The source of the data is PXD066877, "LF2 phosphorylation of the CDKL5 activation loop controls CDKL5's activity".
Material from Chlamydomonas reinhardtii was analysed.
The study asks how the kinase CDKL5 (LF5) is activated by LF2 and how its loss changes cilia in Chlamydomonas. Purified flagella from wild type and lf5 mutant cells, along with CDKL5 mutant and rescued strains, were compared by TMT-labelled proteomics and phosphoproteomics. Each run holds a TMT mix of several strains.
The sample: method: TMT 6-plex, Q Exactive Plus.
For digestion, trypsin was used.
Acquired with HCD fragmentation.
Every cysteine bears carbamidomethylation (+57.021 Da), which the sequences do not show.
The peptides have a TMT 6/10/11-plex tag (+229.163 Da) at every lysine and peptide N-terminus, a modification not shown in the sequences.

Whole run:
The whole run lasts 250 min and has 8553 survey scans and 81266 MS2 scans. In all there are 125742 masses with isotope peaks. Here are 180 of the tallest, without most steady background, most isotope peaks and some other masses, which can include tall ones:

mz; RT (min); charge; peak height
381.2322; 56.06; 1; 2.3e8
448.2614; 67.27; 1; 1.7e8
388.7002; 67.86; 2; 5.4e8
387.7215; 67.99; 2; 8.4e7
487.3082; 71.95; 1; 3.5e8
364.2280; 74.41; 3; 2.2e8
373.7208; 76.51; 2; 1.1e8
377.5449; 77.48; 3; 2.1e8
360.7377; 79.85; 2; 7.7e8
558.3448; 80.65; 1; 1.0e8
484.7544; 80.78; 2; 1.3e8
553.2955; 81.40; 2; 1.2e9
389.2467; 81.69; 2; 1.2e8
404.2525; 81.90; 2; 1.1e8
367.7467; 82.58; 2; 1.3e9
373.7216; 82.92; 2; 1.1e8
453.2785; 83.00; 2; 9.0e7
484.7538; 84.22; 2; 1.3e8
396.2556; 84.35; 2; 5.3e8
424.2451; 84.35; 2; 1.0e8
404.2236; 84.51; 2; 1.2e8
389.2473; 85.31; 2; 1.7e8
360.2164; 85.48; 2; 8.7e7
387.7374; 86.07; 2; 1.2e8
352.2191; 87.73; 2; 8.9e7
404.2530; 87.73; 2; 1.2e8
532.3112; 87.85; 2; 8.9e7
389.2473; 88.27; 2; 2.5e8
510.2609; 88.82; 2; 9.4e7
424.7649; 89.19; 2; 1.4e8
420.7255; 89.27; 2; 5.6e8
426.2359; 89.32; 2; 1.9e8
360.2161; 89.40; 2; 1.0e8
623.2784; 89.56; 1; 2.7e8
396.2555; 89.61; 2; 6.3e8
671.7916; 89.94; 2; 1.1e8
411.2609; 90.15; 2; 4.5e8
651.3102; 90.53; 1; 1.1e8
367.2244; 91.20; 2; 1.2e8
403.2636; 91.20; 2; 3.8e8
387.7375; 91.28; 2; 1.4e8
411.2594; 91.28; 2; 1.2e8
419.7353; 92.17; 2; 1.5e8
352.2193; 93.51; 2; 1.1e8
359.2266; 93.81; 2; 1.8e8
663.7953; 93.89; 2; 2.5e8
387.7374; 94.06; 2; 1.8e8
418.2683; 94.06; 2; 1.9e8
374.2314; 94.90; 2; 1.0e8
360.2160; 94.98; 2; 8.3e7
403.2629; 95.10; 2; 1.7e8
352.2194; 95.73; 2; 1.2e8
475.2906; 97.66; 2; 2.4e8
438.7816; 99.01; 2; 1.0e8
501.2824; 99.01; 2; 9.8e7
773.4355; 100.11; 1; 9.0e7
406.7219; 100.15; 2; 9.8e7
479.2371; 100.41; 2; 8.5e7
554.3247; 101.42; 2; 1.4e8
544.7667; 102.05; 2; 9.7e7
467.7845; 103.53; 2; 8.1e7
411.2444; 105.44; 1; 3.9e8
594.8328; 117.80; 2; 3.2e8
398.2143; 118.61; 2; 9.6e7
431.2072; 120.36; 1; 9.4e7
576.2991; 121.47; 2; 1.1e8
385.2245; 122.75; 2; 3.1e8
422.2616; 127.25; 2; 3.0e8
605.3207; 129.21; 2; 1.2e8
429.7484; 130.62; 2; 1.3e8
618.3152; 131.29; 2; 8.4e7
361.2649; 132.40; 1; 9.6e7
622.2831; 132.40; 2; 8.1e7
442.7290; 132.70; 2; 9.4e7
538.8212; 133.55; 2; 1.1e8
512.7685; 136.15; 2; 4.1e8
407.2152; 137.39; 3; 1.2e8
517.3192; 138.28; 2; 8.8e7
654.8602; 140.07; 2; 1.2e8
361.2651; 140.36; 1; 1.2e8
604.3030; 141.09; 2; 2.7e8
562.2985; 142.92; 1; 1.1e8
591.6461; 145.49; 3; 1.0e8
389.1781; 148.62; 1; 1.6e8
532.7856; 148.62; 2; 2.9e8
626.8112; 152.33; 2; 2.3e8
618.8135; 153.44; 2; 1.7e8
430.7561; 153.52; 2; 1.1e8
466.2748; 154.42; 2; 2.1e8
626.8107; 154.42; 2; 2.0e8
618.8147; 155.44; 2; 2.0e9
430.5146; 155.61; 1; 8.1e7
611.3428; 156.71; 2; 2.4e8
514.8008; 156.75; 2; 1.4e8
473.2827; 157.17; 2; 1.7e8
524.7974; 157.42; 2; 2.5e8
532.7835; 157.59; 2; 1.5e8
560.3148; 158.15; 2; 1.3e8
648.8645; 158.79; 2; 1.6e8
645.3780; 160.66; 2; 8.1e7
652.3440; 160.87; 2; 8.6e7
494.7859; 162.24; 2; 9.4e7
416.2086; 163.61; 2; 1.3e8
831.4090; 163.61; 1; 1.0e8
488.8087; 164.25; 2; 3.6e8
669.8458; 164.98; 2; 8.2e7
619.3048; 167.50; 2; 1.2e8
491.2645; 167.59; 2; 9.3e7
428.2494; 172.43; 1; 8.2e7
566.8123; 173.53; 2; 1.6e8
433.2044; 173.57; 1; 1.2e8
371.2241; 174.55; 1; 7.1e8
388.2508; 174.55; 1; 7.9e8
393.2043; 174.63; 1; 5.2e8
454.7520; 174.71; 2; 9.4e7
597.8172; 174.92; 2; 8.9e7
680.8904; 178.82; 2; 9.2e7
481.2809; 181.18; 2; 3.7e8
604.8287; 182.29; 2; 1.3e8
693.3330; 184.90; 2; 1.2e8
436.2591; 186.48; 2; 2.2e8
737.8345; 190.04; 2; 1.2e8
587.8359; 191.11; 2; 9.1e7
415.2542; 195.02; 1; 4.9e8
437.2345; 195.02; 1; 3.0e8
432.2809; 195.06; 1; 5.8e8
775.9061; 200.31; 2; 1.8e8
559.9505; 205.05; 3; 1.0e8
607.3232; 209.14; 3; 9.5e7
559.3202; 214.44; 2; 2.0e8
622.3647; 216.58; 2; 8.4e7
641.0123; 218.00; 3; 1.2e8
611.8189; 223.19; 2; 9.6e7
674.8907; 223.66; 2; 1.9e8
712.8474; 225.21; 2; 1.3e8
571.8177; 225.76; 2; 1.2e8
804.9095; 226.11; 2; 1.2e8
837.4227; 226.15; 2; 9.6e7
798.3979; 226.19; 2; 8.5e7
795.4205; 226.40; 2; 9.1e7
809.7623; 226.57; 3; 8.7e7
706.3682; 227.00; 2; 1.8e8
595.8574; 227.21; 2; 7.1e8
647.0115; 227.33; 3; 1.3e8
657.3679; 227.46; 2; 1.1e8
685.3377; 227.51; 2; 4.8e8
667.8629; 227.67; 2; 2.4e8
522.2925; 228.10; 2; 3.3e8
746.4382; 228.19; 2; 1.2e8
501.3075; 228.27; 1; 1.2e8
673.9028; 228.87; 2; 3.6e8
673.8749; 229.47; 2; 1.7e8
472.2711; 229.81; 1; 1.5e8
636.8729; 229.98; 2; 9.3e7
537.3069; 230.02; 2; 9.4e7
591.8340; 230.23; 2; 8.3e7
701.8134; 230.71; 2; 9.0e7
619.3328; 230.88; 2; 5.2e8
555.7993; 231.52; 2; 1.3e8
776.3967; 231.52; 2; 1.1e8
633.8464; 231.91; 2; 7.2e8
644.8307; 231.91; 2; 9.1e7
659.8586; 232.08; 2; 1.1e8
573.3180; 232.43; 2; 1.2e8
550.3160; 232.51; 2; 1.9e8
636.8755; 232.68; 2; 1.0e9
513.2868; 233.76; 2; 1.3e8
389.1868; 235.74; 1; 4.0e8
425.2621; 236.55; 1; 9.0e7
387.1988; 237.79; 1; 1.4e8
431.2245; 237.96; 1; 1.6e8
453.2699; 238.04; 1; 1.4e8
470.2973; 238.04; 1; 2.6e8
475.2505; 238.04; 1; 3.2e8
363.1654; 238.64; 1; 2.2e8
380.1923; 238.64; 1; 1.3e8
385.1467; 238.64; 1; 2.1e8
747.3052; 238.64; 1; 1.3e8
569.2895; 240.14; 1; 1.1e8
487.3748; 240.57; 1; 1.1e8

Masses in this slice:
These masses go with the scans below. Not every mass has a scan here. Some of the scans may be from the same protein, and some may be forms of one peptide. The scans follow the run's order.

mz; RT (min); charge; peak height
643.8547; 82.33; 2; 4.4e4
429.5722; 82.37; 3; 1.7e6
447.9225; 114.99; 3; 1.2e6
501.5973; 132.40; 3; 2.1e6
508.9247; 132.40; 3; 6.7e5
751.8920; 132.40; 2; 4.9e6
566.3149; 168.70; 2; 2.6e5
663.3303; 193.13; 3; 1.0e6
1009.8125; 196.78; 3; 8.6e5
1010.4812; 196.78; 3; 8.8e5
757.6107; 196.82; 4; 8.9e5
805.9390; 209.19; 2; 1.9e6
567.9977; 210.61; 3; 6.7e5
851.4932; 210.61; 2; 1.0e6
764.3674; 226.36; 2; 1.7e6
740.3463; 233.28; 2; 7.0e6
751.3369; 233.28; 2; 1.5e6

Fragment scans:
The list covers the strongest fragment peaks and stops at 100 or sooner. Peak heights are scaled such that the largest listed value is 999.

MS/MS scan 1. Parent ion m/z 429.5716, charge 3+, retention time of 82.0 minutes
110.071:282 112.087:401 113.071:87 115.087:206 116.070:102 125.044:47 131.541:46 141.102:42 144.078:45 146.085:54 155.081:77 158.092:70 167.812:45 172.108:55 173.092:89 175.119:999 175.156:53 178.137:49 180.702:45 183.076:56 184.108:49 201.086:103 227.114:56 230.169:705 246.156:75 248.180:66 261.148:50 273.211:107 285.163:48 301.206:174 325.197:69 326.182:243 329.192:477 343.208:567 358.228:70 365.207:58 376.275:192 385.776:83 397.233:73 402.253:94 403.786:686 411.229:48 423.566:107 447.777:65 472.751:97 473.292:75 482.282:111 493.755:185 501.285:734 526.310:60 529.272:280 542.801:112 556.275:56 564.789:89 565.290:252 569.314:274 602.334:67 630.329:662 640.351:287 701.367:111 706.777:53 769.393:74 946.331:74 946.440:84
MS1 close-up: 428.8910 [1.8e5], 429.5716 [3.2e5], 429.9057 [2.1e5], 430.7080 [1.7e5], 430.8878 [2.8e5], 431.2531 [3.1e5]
Likeliest peptide: AEAEASRPAR, fairly high
Source protein: Uncharacterized protein (CHLRE_03g212305v5, A0A2K3DZW8)
Assignments: 175.119 = y1; 246.156 = y2; 343.208 = y3; 172.108 = y3 2+; 329.192 = y6 2+; 493.755 = y9 2+; 301.206 = b1; 501.285 = b3; 630.329 = b4; 701.367 = b5; 472.751 = b7 2+; 158.092 = y1-NH3; 325.197 = y3-H2O; 326.182 = y3-NH3; 482.282 = y4-NH3; 569.314 = y5-NH3; 285.163 = y5-NH3 2+; 640.351 = y6-NH3; 769.393 = y7-NH3; 273.211 = a1; 402.253 = a2; 473.292 = a3; 602.334 = a4; 423.566 = precursor-H2O 3+; 173.092 = int. EA-CO; 183.076 = int. EA-H2O; 201.086 = int. EA; 112.087 = Imm-R-NH3; 230.169 = cleaved tag

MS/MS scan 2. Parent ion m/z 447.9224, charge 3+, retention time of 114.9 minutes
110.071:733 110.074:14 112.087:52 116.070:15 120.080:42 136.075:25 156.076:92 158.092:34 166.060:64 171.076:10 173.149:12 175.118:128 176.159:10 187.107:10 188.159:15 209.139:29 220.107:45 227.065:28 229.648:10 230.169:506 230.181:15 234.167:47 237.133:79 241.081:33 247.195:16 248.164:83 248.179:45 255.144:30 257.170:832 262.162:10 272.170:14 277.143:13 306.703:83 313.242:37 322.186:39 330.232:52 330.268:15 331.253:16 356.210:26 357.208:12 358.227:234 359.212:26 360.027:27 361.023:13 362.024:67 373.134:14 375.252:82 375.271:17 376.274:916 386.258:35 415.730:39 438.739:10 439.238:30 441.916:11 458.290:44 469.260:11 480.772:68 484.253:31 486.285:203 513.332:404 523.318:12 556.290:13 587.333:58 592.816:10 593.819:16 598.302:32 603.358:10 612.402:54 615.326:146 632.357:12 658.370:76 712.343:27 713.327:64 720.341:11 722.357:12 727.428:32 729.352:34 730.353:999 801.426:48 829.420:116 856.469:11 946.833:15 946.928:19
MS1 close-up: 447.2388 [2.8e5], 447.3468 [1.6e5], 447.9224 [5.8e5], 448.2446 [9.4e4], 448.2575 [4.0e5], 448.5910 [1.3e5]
Likeliest peptide: QQEDVHK, high
Source protein: Uncharacterized protein (CHLRE_03g212305v5, A0A2K3DZW8)
Assignments: 376.274 = y1; 513.332 = y2; 257.170 = y2 2+; 612.402 = y3; 306.703 = y3 2+; 727.428 = y4; 856.469 = y5; 358.227 = b1; 486.285 = b2; 615.326 = b3; 730.353 = b4; 829.420 = b5; 484.253 = y6-NH3 2+; 469.260 = b2-NH3; 598.302 = b3-NH3; 712.343 = b4-H2O; 713.327 = b4-NH3; 330.232 = a1; 458.290 = a2; 587.333 = a3; 801.426 = a5; 441.916 = precursor-H2O 3+; 209.139 = int. VH-CO; 237.133 = int. VH; 373.134 = int. QED; 110.071 = Imm-H; 230.169 = cleaved tag

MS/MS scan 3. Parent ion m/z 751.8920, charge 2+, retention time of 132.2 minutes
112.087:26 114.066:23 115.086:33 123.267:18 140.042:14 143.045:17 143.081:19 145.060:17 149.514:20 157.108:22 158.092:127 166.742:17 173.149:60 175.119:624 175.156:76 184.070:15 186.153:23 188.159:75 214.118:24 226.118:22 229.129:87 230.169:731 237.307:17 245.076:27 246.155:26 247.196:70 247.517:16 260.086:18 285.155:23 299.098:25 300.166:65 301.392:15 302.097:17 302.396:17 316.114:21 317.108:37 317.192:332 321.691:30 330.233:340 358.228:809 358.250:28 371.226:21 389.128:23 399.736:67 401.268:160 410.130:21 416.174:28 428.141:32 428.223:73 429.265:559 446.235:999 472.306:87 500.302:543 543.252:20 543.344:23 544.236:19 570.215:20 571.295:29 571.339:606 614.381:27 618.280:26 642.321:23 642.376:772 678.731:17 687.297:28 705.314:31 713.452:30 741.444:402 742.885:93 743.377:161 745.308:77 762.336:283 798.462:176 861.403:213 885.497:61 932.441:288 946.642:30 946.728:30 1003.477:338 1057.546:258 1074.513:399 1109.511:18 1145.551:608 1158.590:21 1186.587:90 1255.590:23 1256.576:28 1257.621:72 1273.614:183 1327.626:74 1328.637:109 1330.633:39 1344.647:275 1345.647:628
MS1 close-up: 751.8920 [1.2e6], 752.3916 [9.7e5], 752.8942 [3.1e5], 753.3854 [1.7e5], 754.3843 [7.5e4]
Likeliest peptide: QAAAAVGSGDEAAR, high
Source protein: Uncharacterized protein (CHLRE_03g212305v5, A0A2K3DZW8)
Assignments: 175.119 = y1; 246.155 = y2; 317.192 = y3; 446.235 = y4; 618.280 = y6; 705.314 = y7; 762.336 = y8; 861.403 = y9; 932.441 = y10; 1003.477 = y11; 1074.513 = y12; 1145.551 = y13; 358.228 = b1; 429.265 = b2; 500.302 = b3; 571.339 = b4; 642.376 = b5; 741.444 = b6; 798.462 = b7; 885.497 = b8; 1057.546 = b10; 1186.587 = b11; 1257.621 = b12; 157.108 = y1-H2O; 158.092 = y1-NH3; 229.129 = y2-NH3; 300.166 = y3-NH3; 428.223 = y4-H2O; 543.252 = y5-H2O; 544.236 = y5-NH3; 745.308 = y8-NH3; 330.233 = a1; 401.268 = a2; 472.306 = a3; 543.344 = a4; 614.381 = a5; 713.452 = a6; 1158.590 = a11; 742.885 = precursor-H2O 2+; 743.377 = precursor-NH3 2+; 115.086 = int. AA-CO; 143.081 = int. AA; 145.060 = int. GS; 214.118 = int. AAA; 245.076 = int. DE; 260.086 = int. SGD; 285.155 = int. AAAA; 302.097 = int. GDE; 316.114 = int. DEA; 317.108 = int. GSGD; 389.128 = int. SGDE; 112.087 = Imm-R-NH3; 230.169 = cleaved tag

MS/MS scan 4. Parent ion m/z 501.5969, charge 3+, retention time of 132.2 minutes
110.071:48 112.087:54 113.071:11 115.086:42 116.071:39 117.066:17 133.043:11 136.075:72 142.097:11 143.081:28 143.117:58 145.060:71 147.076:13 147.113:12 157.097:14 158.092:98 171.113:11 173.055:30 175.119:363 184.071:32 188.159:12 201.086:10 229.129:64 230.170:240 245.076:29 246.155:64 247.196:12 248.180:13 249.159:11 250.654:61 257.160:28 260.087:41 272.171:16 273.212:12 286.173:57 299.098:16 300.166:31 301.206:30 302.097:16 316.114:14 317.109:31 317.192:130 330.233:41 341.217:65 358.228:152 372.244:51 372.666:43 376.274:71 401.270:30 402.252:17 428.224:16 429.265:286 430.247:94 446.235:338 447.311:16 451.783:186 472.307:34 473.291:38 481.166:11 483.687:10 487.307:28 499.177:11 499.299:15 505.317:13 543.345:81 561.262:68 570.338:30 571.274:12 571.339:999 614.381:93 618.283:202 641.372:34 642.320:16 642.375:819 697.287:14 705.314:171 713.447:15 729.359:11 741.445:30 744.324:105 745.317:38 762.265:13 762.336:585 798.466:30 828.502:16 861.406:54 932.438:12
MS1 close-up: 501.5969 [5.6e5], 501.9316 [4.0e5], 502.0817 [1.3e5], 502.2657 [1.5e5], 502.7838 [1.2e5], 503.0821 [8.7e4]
Same neutral mass as scan 3, at another charge and at about the same time. The peaks in common include scan 3's y2, y3, y4, y6, y7, y8, y9 and y10.
Likeliest peptide: QAAAAVGSGDEAAR, high
Source protein: Uncharacterized protein (CHLRE_03g212305v5, A0A2K3DZW8)
Assignments: 175.119 = y1; 246.155 = y2; 317.192 = y3; 446.235 = y4; 561.262 = y5; 618.283 = y6; 705.314 = y7; 762.336 = y8; 861.406 = y9; 932.438 = y10; 358.228 = b1; 429.265 = b2; 571.339 = b4; 642.375 = b5; 741.445 = b6; 798.466 = b7; 158.092 = y1-NH3; 229.129 = y2-NH3; 300.166 = y3-NH3; 428.224 = y4-H2O; 744.324 = y8-H2O; 372.666 = y8-H2O 2+; 330.233 = a1; 401.270 = a2; 472.307 = a3; 543.345 = a4; 614.381 = a5; 713.447 = a6; 115.086 = int. AA-CO; 117.066 = int. GS-CO; 143.081 = int. AA; 143.117 = int. AV-CO; 145.060 = int. GS; 157.097 = int. VG; 171.113 = int. AV; 173.055 = int. GD; 201.086 = int. EA; 245.076 = int. DE; 260.087 = int. SGD; 302.097 = int. GDE; 316.114 = int. DEA; 317.109 = int. GSGD; 112.087 = Imm-R-NH3; 230.170 = cleaved tag

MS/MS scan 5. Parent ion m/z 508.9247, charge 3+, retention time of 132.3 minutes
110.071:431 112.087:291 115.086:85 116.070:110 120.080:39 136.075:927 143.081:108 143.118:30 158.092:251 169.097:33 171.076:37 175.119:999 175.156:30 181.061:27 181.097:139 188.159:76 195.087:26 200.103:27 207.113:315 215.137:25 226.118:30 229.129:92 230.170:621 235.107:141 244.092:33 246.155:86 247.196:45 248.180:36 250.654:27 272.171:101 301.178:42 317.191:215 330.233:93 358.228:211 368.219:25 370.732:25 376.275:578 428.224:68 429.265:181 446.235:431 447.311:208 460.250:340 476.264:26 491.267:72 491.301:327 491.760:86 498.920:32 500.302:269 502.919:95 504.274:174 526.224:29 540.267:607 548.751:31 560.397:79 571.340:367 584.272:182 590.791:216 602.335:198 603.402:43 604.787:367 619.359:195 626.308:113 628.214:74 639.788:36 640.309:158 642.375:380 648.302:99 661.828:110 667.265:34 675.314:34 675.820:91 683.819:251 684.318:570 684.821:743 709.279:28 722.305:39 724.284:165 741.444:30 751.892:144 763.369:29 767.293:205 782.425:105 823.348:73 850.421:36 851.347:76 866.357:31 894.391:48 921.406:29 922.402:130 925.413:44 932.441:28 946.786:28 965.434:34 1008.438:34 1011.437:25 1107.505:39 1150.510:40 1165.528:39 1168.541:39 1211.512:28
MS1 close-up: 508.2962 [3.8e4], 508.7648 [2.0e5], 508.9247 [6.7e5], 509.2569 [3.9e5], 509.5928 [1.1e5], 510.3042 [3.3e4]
Against scan 3, this peptide measures about 21.98 Da heavier. The peaks in common include scan 3's b3, b4, b5, b6, y1, y2, y3 and y4.
Likeliest peptide: QAAAAVGSGDEAAR and a sodium ion in place of a proton (+21.982 Da), position not fixed by the fragments, fairly high
Source protein: Uncharacterized protein (CHLRE_03g212305v5, A0A2K3DZW8)
Assignments: 175.119 = y1; 246.155 = y2; 317.191 = y3; 446.235 = y4; 548.751 = y12 2+; 584.272 = y13 2+; 358.228 = b1; 429.265 = b2; 500.302 = b3; 571.340 = b4; 642.375 = b5; 741.444 = b6; 158.092 = y1-NH3; 229.129 = y2-NH3; 428.224 = y4-H2O; 709.279 = y7-H2O; 767.293 = y8-NH3; 866.357 = y9-NH3; 1008.438 = y11-NH3; 1150.510 = y13-NH3; 330.233 = a1; 502.919 = precursor-H2O 3+; 112.087 = Imm-R-NH3; 230.170 = cleaved tag

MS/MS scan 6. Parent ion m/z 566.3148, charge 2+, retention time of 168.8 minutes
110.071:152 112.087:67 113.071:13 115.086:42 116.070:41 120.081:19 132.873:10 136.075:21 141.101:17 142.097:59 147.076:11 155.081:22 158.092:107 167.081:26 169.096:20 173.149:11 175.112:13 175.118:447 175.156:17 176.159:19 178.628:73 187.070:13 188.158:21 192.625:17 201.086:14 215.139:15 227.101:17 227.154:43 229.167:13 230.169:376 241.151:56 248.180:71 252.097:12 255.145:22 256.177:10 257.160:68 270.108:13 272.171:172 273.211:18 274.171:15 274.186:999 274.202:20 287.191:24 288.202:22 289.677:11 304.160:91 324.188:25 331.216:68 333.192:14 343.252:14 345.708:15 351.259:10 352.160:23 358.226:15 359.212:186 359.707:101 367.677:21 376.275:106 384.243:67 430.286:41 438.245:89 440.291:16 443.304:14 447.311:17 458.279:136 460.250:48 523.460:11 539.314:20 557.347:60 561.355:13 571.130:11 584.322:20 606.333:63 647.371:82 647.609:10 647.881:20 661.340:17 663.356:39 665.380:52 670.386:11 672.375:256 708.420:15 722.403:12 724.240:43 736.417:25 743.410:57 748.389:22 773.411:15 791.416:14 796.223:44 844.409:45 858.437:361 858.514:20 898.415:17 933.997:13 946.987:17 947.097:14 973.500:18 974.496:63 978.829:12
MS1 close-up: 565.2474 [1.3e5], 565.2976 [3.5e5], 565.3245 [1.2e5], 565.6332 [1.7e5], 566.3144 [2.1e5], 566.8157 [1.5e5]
Likeliest peptide: EVVDADVR, fairly high
Source protein: Glycolipid transfer protein domain-containing protein (CHLRE_03g144204v5, A0A2K3DV34)
Assignments: 175.118 = y1; 274.186 = y2; 460.250 = y4; 773.411 = y7; 359.212 = b1; 458.279 = b2; 557.347 = b3; 672.375 = b4; 743.410 = b5; 858.437 = b6; 158.092 = y1-NH3; 256.177 = y2-H2O; 257.160 = y2-NH3; 331.216 = a1; 430.286 = a2; 187.070 = int. DA; 112.087 = Imm-R-NH3; 230.169 = cleaved tag

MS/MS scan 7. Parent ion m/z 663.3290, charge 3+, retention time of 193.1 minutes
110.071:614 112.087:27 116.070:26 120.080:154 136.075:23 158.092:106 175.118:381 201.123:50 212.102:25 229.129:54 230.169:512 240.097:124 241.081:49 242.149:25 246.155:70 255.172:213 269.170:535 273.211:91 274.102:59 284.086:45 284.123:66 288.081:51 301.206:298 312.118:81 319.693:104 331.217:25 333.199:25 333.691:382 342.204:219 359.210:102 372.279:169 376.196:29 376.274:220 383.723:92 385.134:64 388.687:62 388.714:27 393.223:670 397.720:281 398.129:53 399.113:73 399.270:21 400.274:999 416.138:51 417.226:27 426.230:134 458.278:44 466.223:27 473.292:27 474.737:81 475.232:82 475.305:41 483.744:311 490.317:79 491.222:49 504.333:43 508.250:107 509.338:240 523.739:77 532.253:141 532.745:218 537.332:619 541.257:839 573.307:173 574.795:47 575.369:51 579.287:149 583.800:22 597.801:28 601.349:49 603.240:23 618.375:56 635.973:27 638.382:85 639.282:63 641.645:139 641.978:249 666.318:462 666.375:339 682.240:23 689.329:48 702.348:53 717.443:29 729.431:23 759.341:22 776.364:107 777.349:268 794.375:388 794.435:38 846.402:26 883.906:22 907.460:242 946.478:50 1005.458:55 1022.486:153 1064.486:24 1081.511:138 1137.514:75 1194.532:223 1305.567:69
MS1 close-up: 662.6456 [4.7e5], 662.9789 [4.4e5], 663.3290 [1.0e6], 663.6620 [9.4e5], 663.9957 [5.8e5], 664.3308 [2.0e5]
Likeliest peptide: AVHEQGDDIQSADFAR, high
Source protein: Glycolipid transfer protein domain-containing protein (CHLRE_03g144204v5, A0A2K3DV34)
Assignments: 175.118 = y1; 246.155 = y2; 393.223 = y3; 508.250 = y4; 579.287 = y5; 666.318 = y6; 794.375 = y7; 907.460 = y8; 1022.486 = y9; 1137.514 = y10; 1194.532 = y11; 301.206 = b1; 400.274 = b2; 537.332 = b3; 269.170 = b3 2+; 666.375 = b4; 333.691 = b4 2+; 794.435 = b5; 397.720 = b5 2+; 426.230 = b6 2+; 483.744 = b7 2+; 1081.511 = b8; 541.257 = b8 2+; 597.801 = b9 2+; 158.092 = y1-NH3; 229.129 = y2-NH3; 376.196 = y3-NH3; 491.222 = y4-NH3; 776.364 = y7-H2O; 777.349 = y7-NH3; 388.687 = y7-H2O 2+; 1005.458 = y9-NH3; 1305.567 = y12-NH3; 388.714 = b5-H2O 2+; 417.226 = b6-H2O 2+; 474.737 = b7-H2O 2+; 475.232 = b7-NH3 2+; 1064.486 = b8-NH3; 532.253 = b8-H2O 2+; 532.745 = b8-NH3 2+; 273.211 = a1; 372.279 = a2; 509.338 = a3; 638.382 = a4; 242.149 = int. IQ; 274.102 = int. SAD; 288.081 = int. GDD; 416.138 = int. QGDD; 110.071 = Imm-H; 112.087 = Imm-R-NH3; 120.080 = Imm-F; 230.169 = cleaved tag

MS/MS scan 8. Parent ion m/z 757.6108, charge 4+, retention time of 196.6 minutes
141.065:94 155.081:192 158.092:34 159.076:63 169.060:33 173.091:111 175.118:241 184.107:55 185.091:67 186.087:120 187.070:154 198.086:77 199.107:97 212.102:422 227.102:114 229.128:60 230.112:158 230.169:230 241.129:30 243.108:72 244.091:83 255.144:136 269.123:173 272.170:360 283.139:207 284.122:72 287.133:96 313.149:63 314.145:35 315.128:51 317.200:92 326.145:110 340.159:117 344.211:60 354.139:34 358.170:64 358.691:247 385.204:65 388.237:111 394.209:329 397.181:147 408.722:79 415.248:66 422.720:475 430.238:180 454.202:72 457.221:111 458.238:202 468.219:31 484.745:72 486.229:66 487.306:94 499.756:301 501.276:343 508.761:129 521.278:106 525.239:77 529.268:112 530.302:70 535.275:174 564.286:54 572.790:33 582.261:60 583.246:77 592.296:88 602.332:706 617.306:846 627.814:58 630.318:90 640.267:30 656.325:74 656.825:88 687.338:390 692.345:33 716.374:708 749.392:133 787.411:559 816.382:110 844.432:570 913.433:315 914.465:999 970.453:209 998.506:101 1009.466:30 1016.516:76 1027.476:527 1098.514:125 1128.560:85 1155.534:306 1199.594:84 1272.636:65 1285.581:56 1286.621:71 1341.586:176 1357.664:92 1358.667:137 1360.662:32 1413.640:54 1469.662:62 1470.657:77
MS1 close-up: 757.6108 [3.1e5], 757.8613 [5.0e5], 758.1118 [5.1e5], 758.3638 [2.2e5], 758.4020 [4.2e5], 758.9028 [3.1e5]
Likeliest peptide: NASDVAGATAGGAGAGTGAGEGAGGPEGEAGTPR, high
Source protein: Uncharacterized protein (CHLRE_03g212305v5, A0A2K3DZW8)
Assignments: 175.118 = y1; 272.170 = y2; 430.238 = y4; 501.276 = y5; 630.318 = y6; 687.338 = y7; 816.382 = y8; 913.433 = y9; 457.221 = y9 2+; 970.453 = y10; 1027.476 = y11; 1098.514 = y12; 1155.534 = y13; 1341.586 = y15; 1469.662 = y17; 344.211 = b1; 415.248 = b2; 617.306 = b4; 716.374 = b5; 787.411 = b6; 844.432 = b7; 1016.516 = b9; 1272.636 = b13; 158.092 = y1-NH3; 255.144 = y2-NH3; 1009.466 = y11-H2O; 998.506 = b9-H2O; 141.065 = int. AS-H2O; 155.081 = int. GP; 159.076 = int. AS; 169.060 = int. GE-H2O; 173.091 = int. AT; 186.087 = int. AGG; 187.070 = int. GE; 199.107 = int. TP; 212.102 = int. GGP; 227.102 = int. PE; 230.112 = int. GAT; 243.108 = int. GGAG; 244.091 = int. GEG; 283.139 = int. AGGP; 284.122 = int. GPE; 287.133 = int. TAGG; 315.128 = int. GAGE; 230.169 = cleaved tag; 1470.657 = y17 13C

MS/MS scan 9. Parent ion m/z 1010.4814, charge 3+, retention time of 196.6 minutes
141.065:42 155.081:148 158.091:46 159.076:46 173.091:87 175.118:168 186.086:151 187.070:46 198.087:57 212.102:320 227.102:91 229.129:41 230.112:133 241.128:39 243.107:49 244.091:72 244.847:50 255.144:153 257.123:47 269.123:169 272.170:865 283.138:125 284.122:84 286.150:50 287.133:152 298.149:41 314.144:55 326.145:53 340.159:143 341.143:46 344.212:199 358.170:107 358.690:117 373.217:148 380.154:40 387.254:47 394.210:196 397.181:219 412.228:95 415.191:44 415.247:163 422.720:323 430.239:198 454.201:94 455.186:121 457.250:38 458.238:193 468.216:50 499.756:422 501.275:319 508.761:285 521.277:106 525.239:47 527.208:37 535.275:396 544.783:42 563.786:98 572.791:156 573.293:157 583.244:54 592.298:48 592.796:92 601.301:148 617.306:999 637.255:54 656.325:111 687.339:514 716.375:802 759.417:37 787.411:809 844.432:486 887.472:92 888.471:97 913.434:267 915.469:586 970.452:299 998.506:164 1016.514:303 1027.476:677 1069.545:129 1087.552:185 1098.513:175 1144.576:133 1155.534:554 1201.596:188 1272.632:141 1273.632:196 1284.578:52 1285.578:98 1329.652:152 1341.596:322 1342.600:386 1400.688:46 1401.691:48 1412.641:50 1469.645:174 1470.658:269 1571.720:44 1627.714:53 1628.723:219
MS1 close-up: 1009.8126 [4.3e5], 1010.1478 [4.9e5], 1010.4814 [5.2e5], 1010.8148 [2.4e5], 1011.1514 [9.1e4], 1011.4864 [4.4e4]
Likeliest peptide: NASDVAGATAGGAGAGTGAGEGAGGPEGEAGTPR at M+2, high
Source protein: Uncharacterized protein (CHLRE_03g212305v5, A0A2K3DZW8)
Assignments: 175.118 = y1; 272.170 = y2; 373.217 = y3; 430.239 = y4; 501.275 = y5; 687.339 = y7; 913.434 = y9; 970.452 = y10; 1027.476 = y11; 1098.513 = y12; 1155.534 = y13; 1284.578 = y14; 1341.596 = y15; 1412.641 = y16; 1469.645 = y17; 1627.714 = y19; 1342.600 = y33 2+; 344.212 = b1; 415.247 = b2; 617.306 = b4; 716.375 = b5; 787.411 = b6; 844.432 = b7; 915.469 = b8; 1016.514 = b9; 1087.552 = b10; 1144.576 = b11; 1201.596 = b12; 1272.632 = b13; 1329.652 = b14; 1400.688 = b15; 158.091 = y1-NH3; 255.144 = y2-NH3; 412.228 = y4-H2O; 998.506 = b9-H2O; 1069.545 = b10-H2O; 387.254 = a2; 759.417 = a6; 887.472 = a8; 141.065 = int. AS-H2O; 155.081 = int. GP; 159.076 = int. AS; 173.091 = int. AT; 186.086 = int. AGG; 187.070 = int. GE; 212.102 = int. GGP; 227.102 = int. PE; 230.112 = int. GAT; 243.107 = int. GGAG; 244.091 = int. GEG; 257.123 = int. AGGA; 283.138 = int. AGGP; 284.122 = int. GPE; 287.133 = int. TAGG; 341.143 = int. GGPE; 888.471 = a8 13C; 1273.632 = b13 13C; 1285.578 = y14 13C; 1401.691 = b15 13C; 1470.658 = y17 13C; 1628.723 = y19 13C

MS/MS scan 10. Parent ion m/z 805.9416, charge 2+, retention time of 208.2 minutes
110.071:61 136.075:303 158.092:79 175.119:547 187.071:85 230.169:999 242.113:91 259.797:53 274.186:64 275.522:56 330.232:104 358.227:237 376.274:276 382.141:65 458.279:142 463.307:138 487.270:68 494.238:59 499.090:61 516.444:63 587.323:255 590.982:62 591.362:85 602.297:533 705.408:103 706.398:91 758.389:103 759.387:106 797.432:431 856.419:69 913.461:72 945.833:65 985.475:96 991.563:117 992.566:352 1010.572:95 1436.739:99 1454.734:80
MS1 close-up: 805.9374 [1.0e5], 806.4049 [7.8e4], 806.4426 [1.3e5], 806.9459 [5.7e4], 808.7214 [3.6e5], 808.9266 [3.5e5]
Likeliest peptide: unassigned

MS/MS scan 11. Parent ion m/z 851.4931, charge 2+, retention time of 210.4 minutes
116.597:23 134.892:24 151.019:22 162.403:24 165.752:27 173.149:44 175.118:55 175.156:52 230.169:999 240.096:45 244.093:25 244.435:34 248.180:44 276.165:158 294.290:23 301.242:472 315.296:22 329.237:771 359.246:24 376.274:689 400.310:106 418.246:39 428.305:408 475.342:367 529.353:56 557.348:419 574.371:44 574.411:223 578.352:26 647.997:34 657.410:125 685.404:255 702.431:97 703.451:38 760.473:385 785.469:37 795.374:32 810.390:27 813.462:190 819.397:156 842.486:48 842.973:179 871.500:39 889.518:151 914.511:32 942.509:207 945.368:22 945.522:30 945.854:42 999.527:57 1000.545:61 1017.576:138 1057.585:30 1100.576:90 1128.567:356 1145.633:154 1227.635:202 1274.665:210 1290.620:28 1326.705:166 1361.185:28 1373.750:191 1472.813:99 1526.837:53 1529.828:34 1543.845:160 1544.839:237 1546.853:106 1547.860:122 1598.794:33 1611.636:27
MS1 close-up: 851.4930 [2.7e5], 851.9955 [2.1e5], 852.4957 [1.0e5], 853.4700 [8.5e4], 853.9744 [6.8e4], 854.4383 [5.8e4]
Likeliest peptide: VVEQQEGEVVK, high
Source protein: Uncharacterized protein (CHLRE_09g409350v5, A0A2K3DFI2)
Assignments: 376.274 = y1; 475.342 = y2; 574.411 = y3; 703.451 = y4; 760.473 = y5; 889.518 = y6; 1017.576 = y7; 1145.633 = y8; 1274.665 = y9; 1373.750 = y10; 329.237 = b1; 428.305 = b2; 557.348 = b3; 685.404 = b4; 813.462 = b5; 942.509 = b6; 999.527 = b7; 1128.567 = b8; 1227.635 = b9; 1326.705 = b10; 359.246 = y1-NH3; 871.500 = y6-H2O; 1000.545 = y7-NH3; 301.242 = a1; 400.310 = a2; 529.353 = a3; 657.410 = a4; 785.469 = a5; 914.511 = a6; 1100.576 = a8; 842.486 = precursor-H2O 2+; 842.973 = precursor-NH3 2+; 230.169 = cleaved tag

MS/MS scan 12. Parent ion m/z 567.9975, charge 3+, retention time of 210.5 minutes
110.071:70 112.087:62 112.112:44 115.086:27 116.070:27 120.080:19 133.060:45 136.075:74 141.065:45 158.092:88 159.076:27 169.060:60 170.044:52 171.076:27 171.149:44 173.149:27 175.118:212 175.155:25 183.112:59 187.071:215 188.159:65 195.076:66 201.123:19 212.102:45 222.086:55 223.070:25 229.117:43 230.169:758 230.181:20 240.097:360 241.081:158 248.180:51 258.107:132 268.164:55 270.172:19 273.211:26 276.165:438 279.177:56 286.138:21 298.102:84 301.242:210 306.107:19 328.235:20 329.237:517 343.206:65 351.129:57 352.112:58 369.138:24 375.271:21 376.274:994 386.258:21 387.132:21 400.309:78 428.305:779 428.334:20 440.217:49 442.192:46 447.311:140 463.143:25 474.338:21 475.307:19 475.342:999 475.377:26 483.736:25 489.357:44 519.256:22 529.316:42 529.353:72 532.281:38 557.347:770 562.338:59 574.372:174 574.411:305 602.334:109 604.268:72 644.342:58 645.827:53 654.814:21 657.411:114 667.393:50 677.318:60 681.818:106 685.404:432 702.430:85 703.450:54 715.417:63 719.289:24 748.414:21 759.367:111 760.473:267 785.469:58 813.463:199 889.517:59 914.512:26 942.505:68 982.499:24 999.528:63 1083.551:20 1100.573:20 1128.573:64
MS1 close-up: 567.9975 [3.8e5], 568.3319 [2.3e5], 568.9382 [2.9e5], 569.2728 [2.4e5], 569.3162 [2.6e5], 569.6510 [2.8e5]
The same neutral mass as scan 11, at another charge and at about the same time. Shared peaks include that scan's b7, b8, y1, y2, y3, y4, y5 and y6.
Likeliest peptide: VVEQQEGEVVK, high
Source protein: Uncharacterized protein (CHLRE_09g409350v5, A0A2K3DFI2)
Assignments: 376.274 = y1; 475.342 = y2; 574.411 = y3; 703.450 = y4; 760.473 = y5; 889.517 = y6; 329.237 = b1; 428.305 = b2; 557.347 = b3; 685.404 = b4; 813.463 = b5; 942.505 = b6; 999.528 = b7; 1128.573 = b8; 667.393 = b4-H2O; 982.499 = b7-NH3; 301.242 = a1; 400.309 = a2; 529.353 = a3; 657.411 = a4; 785.469 = a5; 914.512 = a6; 1100.573 = a8; 159.076 = int. EG-CO; 169.060 = int. EG-H2O; 187.071 = int. EG; 201.123 = int. VE-CO; 229.117 = int. VE; 240.097 = int. EQ-H2O; 258.107 = int. EQ; 286.138 = int. GEV; 230.169 = cleaved tag

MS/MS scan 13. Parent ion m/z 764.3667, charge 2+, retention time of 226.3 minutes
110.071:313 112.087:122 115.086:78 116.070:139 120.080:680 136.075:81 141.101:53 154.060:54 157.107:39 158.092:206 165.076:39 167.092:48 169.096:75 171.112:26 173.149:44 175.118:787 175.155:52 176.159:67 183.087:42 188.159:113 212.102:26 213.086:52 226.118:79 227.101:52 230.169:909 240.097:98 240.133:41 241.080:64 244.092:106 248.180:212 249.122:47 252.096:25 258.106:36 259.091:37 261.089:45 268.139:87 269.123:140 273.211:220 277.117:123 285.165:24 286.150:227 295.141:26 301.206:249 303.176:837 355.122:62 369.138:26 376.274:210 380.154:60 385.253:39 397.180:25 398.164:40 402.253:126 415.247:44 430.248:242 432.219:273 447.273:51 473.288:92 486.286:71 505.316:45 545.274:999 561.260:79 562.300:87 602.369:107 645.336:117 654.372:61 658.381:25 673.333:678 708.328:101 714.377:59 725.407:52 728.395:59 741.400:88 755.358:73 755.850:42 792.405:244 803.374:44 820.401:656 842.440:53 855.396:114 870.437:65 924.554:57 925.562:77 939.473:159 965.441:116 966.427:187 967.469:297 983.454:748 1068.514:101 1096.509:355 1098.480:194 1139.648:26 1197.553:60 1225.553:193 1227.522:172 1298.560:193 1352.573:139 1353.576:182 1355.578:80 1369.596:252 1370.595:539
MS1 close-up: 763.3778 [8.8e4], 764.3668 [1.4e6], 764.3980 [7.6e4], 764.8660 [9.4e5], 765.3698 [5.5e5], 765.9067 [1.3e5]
Likeliest peptide: AEDQFFEEQR, high
Source protein: EF-hand domain-containing protein (CHLRE_03g203457v5, A0A2K3DZR1)
Assignments: 175.118 = y1; 303.176 = y2; 432.219 = y3; 561.260 = y4; 708.328 = y5; 855.396 = y6; 983.454 = y7; 1098.480 = y8; 1227.522 = y9; 301.206 = b1; 430.248 = b2; 545.274 = b3; 673.333 = b4; 820.401 = b5; 967.469 = b6; 1096.509 = b7; 1225.553 = b8; 157.107 = y1-H2O; 158.092 = y1-NH3; 285.165 = y2-H2O; 286.150 = y2-NH3; 965.441 = y7-H2O; 966.427 = y7-NH3; 803.374 = b5-NH3; 273.211 = a1; 402.253 = a2; 645.336 = a4; 792.405 = a5; 939.473 = a6; 1068.514 = a7; 1197.553 = a8; 755.358 = precursor-H2O 2+; 755.850 = precursor-NH3 2+; 240.097 = int. EQ-H2O; 241.080 = int. EE-H2O; 244.092 = int. DQ; 249.122 = int. FE-CO; 258.106 = int. EQ; 259.091 = int. EE; 277.117 = int. FE; 295.141 = int. FF; 112.087 = Imm-R-NH3; 120.080 = Imm-F; 230.169 = cleaved tag

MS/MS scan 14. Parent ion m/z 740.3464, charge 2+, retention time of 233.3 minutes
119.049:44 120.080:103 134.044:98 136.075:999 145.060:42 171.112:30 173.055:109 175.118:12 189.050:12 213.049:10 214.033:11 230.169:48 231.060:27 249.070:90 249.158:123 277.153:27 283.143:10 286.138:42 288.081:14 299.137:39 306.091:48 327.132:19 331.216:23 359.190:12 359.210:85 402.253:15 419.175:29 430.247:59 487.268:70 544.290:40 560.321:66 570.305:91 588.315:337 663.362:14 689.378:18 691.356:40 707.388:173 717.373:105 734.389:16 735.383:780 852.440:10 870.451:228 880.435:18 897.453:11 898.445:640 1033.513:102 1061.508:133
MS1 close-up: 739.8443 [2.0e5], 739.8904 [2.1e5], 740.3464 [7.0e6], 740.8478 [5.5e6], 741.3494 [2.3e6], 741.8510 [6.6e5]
Likeliest peptide: EAGTFYYIGDD, high
Source protein: Uncharacterized protein (CHLRE_09g409350v5, A0A2K3DFI2)
Assignments: 134.044 = y1; 249.070 = y2; 306.091 = y3; 419.175 = y4; 359.210 = b1; 430.247 = b2; 487.268 = b3; 588.315 = b4; 735.383 = b5; 898.445 = b6; 1061.508 = b7; 231.060 = y2-H2O; 288.081 = y3-H2O; 570.305 = b4-H2O; 717.373 = b5-H2O; 880.435 = b6-H2O; 331.216 = a1; 402.253 = a2; 560.321 = a4; 707.388 = a5; 870.451 = a6; 1033.513 = a7; 145.060 = int. GD-CO; 171.112 = int. IG; 173.055 = int. GD; 249.158 = int. YI-CO; 277.153 = int. YI; 286.138 = int. IGD; 299.137 = int. YY-CO; 327.132 = int. YY; 120.080 = Imm-F; 136.075 = Imm-Y; 230.169 = cleaved tag

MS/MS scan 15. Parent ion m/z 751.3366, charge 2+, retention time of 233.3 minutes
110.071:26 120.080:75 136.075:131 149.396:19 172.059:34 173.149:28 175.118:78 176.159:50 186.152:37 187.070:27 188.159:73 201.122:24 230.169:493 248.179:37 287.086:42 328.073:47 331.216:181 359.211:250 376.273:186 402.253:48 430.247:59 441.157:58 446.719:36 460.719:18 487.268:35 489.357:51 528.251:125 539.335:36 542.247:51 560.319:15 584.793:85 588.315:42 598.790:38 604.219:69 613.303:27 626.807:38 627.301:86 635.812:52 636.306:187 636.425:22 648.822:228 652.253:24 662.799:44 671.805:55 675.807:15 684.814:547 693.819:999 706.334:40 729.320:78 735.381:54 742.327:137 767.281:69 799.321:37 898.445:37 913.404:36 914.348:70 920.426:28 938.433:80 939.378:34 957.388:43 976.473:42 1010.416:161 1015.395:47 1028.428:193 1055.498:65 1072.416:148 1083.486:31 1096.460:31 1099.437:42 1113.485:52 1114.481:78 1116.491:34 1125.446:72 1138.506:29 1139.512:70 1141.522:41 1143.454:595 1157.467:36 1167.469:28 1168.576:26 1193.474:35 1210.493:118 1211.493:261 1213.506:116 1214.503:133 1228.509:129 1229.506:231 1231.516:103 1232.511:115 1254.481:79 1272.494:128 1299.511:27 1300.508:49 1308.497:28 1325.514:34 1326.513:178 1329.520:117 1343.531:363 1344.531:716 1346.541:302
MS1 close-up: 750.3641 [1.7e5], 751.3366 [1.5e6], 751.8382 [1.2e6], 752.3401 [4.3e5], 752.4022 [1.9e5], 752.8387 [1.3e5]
Compared with scan 14, the neutral mass is about 21.98 Da heavier. Recurring here: scan 14's b1, b2, b3, b4, b5 and b6. Moved by the same mass: that scan's y3 to 328.073, y4 to 441.157.
Likeliest peptide: EAGTFYYIGDD, carrying a sodium ion in place of a proton (+21.982 Da) at an undetermined site, fairly high
Source protein: Uncharacterized protein (CHLRE_09g409350v5, A0A2K3DFI2)
Assignments: 328.073 = y3; 441.157 = y4; 604.219 = y5; 767.281 = y6; 914.348 = y7; 1015.395 = y8; 1072.416 = y9; 1143.454 = y10; 359.211 = b1; 430.247 = b2; 487.268 = b3; 588.315 = b4; 735.381 = b5; 898.445 = b6; 1125.446 = y10-H2O; 331.216 = a1; 402.253 = a2; 560.319 = a4; 742.327 = precursor-H2O 2+; 120.080 = Imm-F; 136.075 = Imm-Y; 230.169 = cleaved tag

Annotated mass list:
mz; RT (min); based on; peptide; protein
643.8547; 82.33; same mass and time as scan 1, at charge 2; AEAEASRPAR; Uncharacterized protein (A0A2K3DZW8)
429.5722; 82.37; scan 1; AEAEASRPAR; Uncharacterized protein (A0A2K3DZW8)
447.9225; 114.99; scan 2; QQEDVHK; Uncharacterized protein (A0A2K3DZW8)
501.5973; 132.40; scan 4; QAAAAVGSGDEAAR; Uncharacterized protein (A0A2K3DZW8)
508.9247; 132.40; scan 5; QAAAAVGSGDEAAR with a sodium ion in place of a proton (+21.982 Da) (unlocalised); Uncharacterized protein (A0A2K3DZW8)
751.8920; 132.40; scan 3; QAAAAVGSGDEAAR; Uncharacterized protein (A0A2K3DZW8)
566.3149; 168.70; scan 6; EVVDADVR; Glycolipid transfer protein domain-containing protein (A0A2K3DV34)
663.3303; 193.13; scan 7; AVHEQGDDIQSADFAR; Glycolipid transfer protein domain-containing protein (A0A2K3DV34)
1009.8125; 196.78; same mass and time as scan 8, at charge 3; NASDVAGATAGGAGAGTGAGEGAGGPEGEAGTPR; Uncharacterized protein (A0A2K3DZW8)
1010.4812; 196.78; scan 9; NASDVAGATAGGAGAGTGAGEGAGGPEGEAGTPR at M+2; Uncharacterized protein (A0A2K3DZW8)
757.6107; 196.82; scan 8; NASDVAGATAGGAGAGTGAGEGAGGPEGEAGTPR; Uncharacterized protein (A0A2K3DZW8)
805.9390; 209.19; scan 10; unlabelled; -
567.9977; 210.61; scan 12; VVEQQEGEVVK; Uncharacterized protein (A0A2K3DFI2)
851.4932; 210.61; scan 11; VVEQQEGEVVK; Uncharacterized protein (A0A2K3DFI2)
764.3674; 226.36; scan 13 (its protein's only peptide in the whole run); AEDQFFEEQR; EF-hand domain-containing protein (A0A2K3DZR1) (rests on one peptide)
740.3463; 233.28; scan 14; EAGTFYYIGDD; Uncharacterized protein (A0A2K3DFI2)
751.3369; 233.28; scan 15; EAGTFYYIGDD with a sodium ion in place of a proton (+21.982 Da) (unlocalised); Uncharacterized protein (A0A2K3DFI2)

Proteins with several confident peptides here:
- Scans 1, 2, 3, 4, 5, 8 and 9: 4 peptides of Uncharacterized protein (CHLRE_03g212305v5, A0A2K3DZW8). These scans cover residues 218-224, 282-291, 309-342 and 523-536 of its 931 residues.
- Scans 6 and 7: 2 peptides of Glycolipid transfer protein domain-containing protein (CHLRE_03g144204v5, A0A2K3DV34). These scans cover residues 18-33 and 75-82 of its 215 residues.
- Scans 11, 12, 14 and 15: 2 peptides of Uncharacterized protein (CHLRE_09g409350v5, A0A2K3DFI2). These scans cover residues 343-353 and 608-618 of its 618 residues.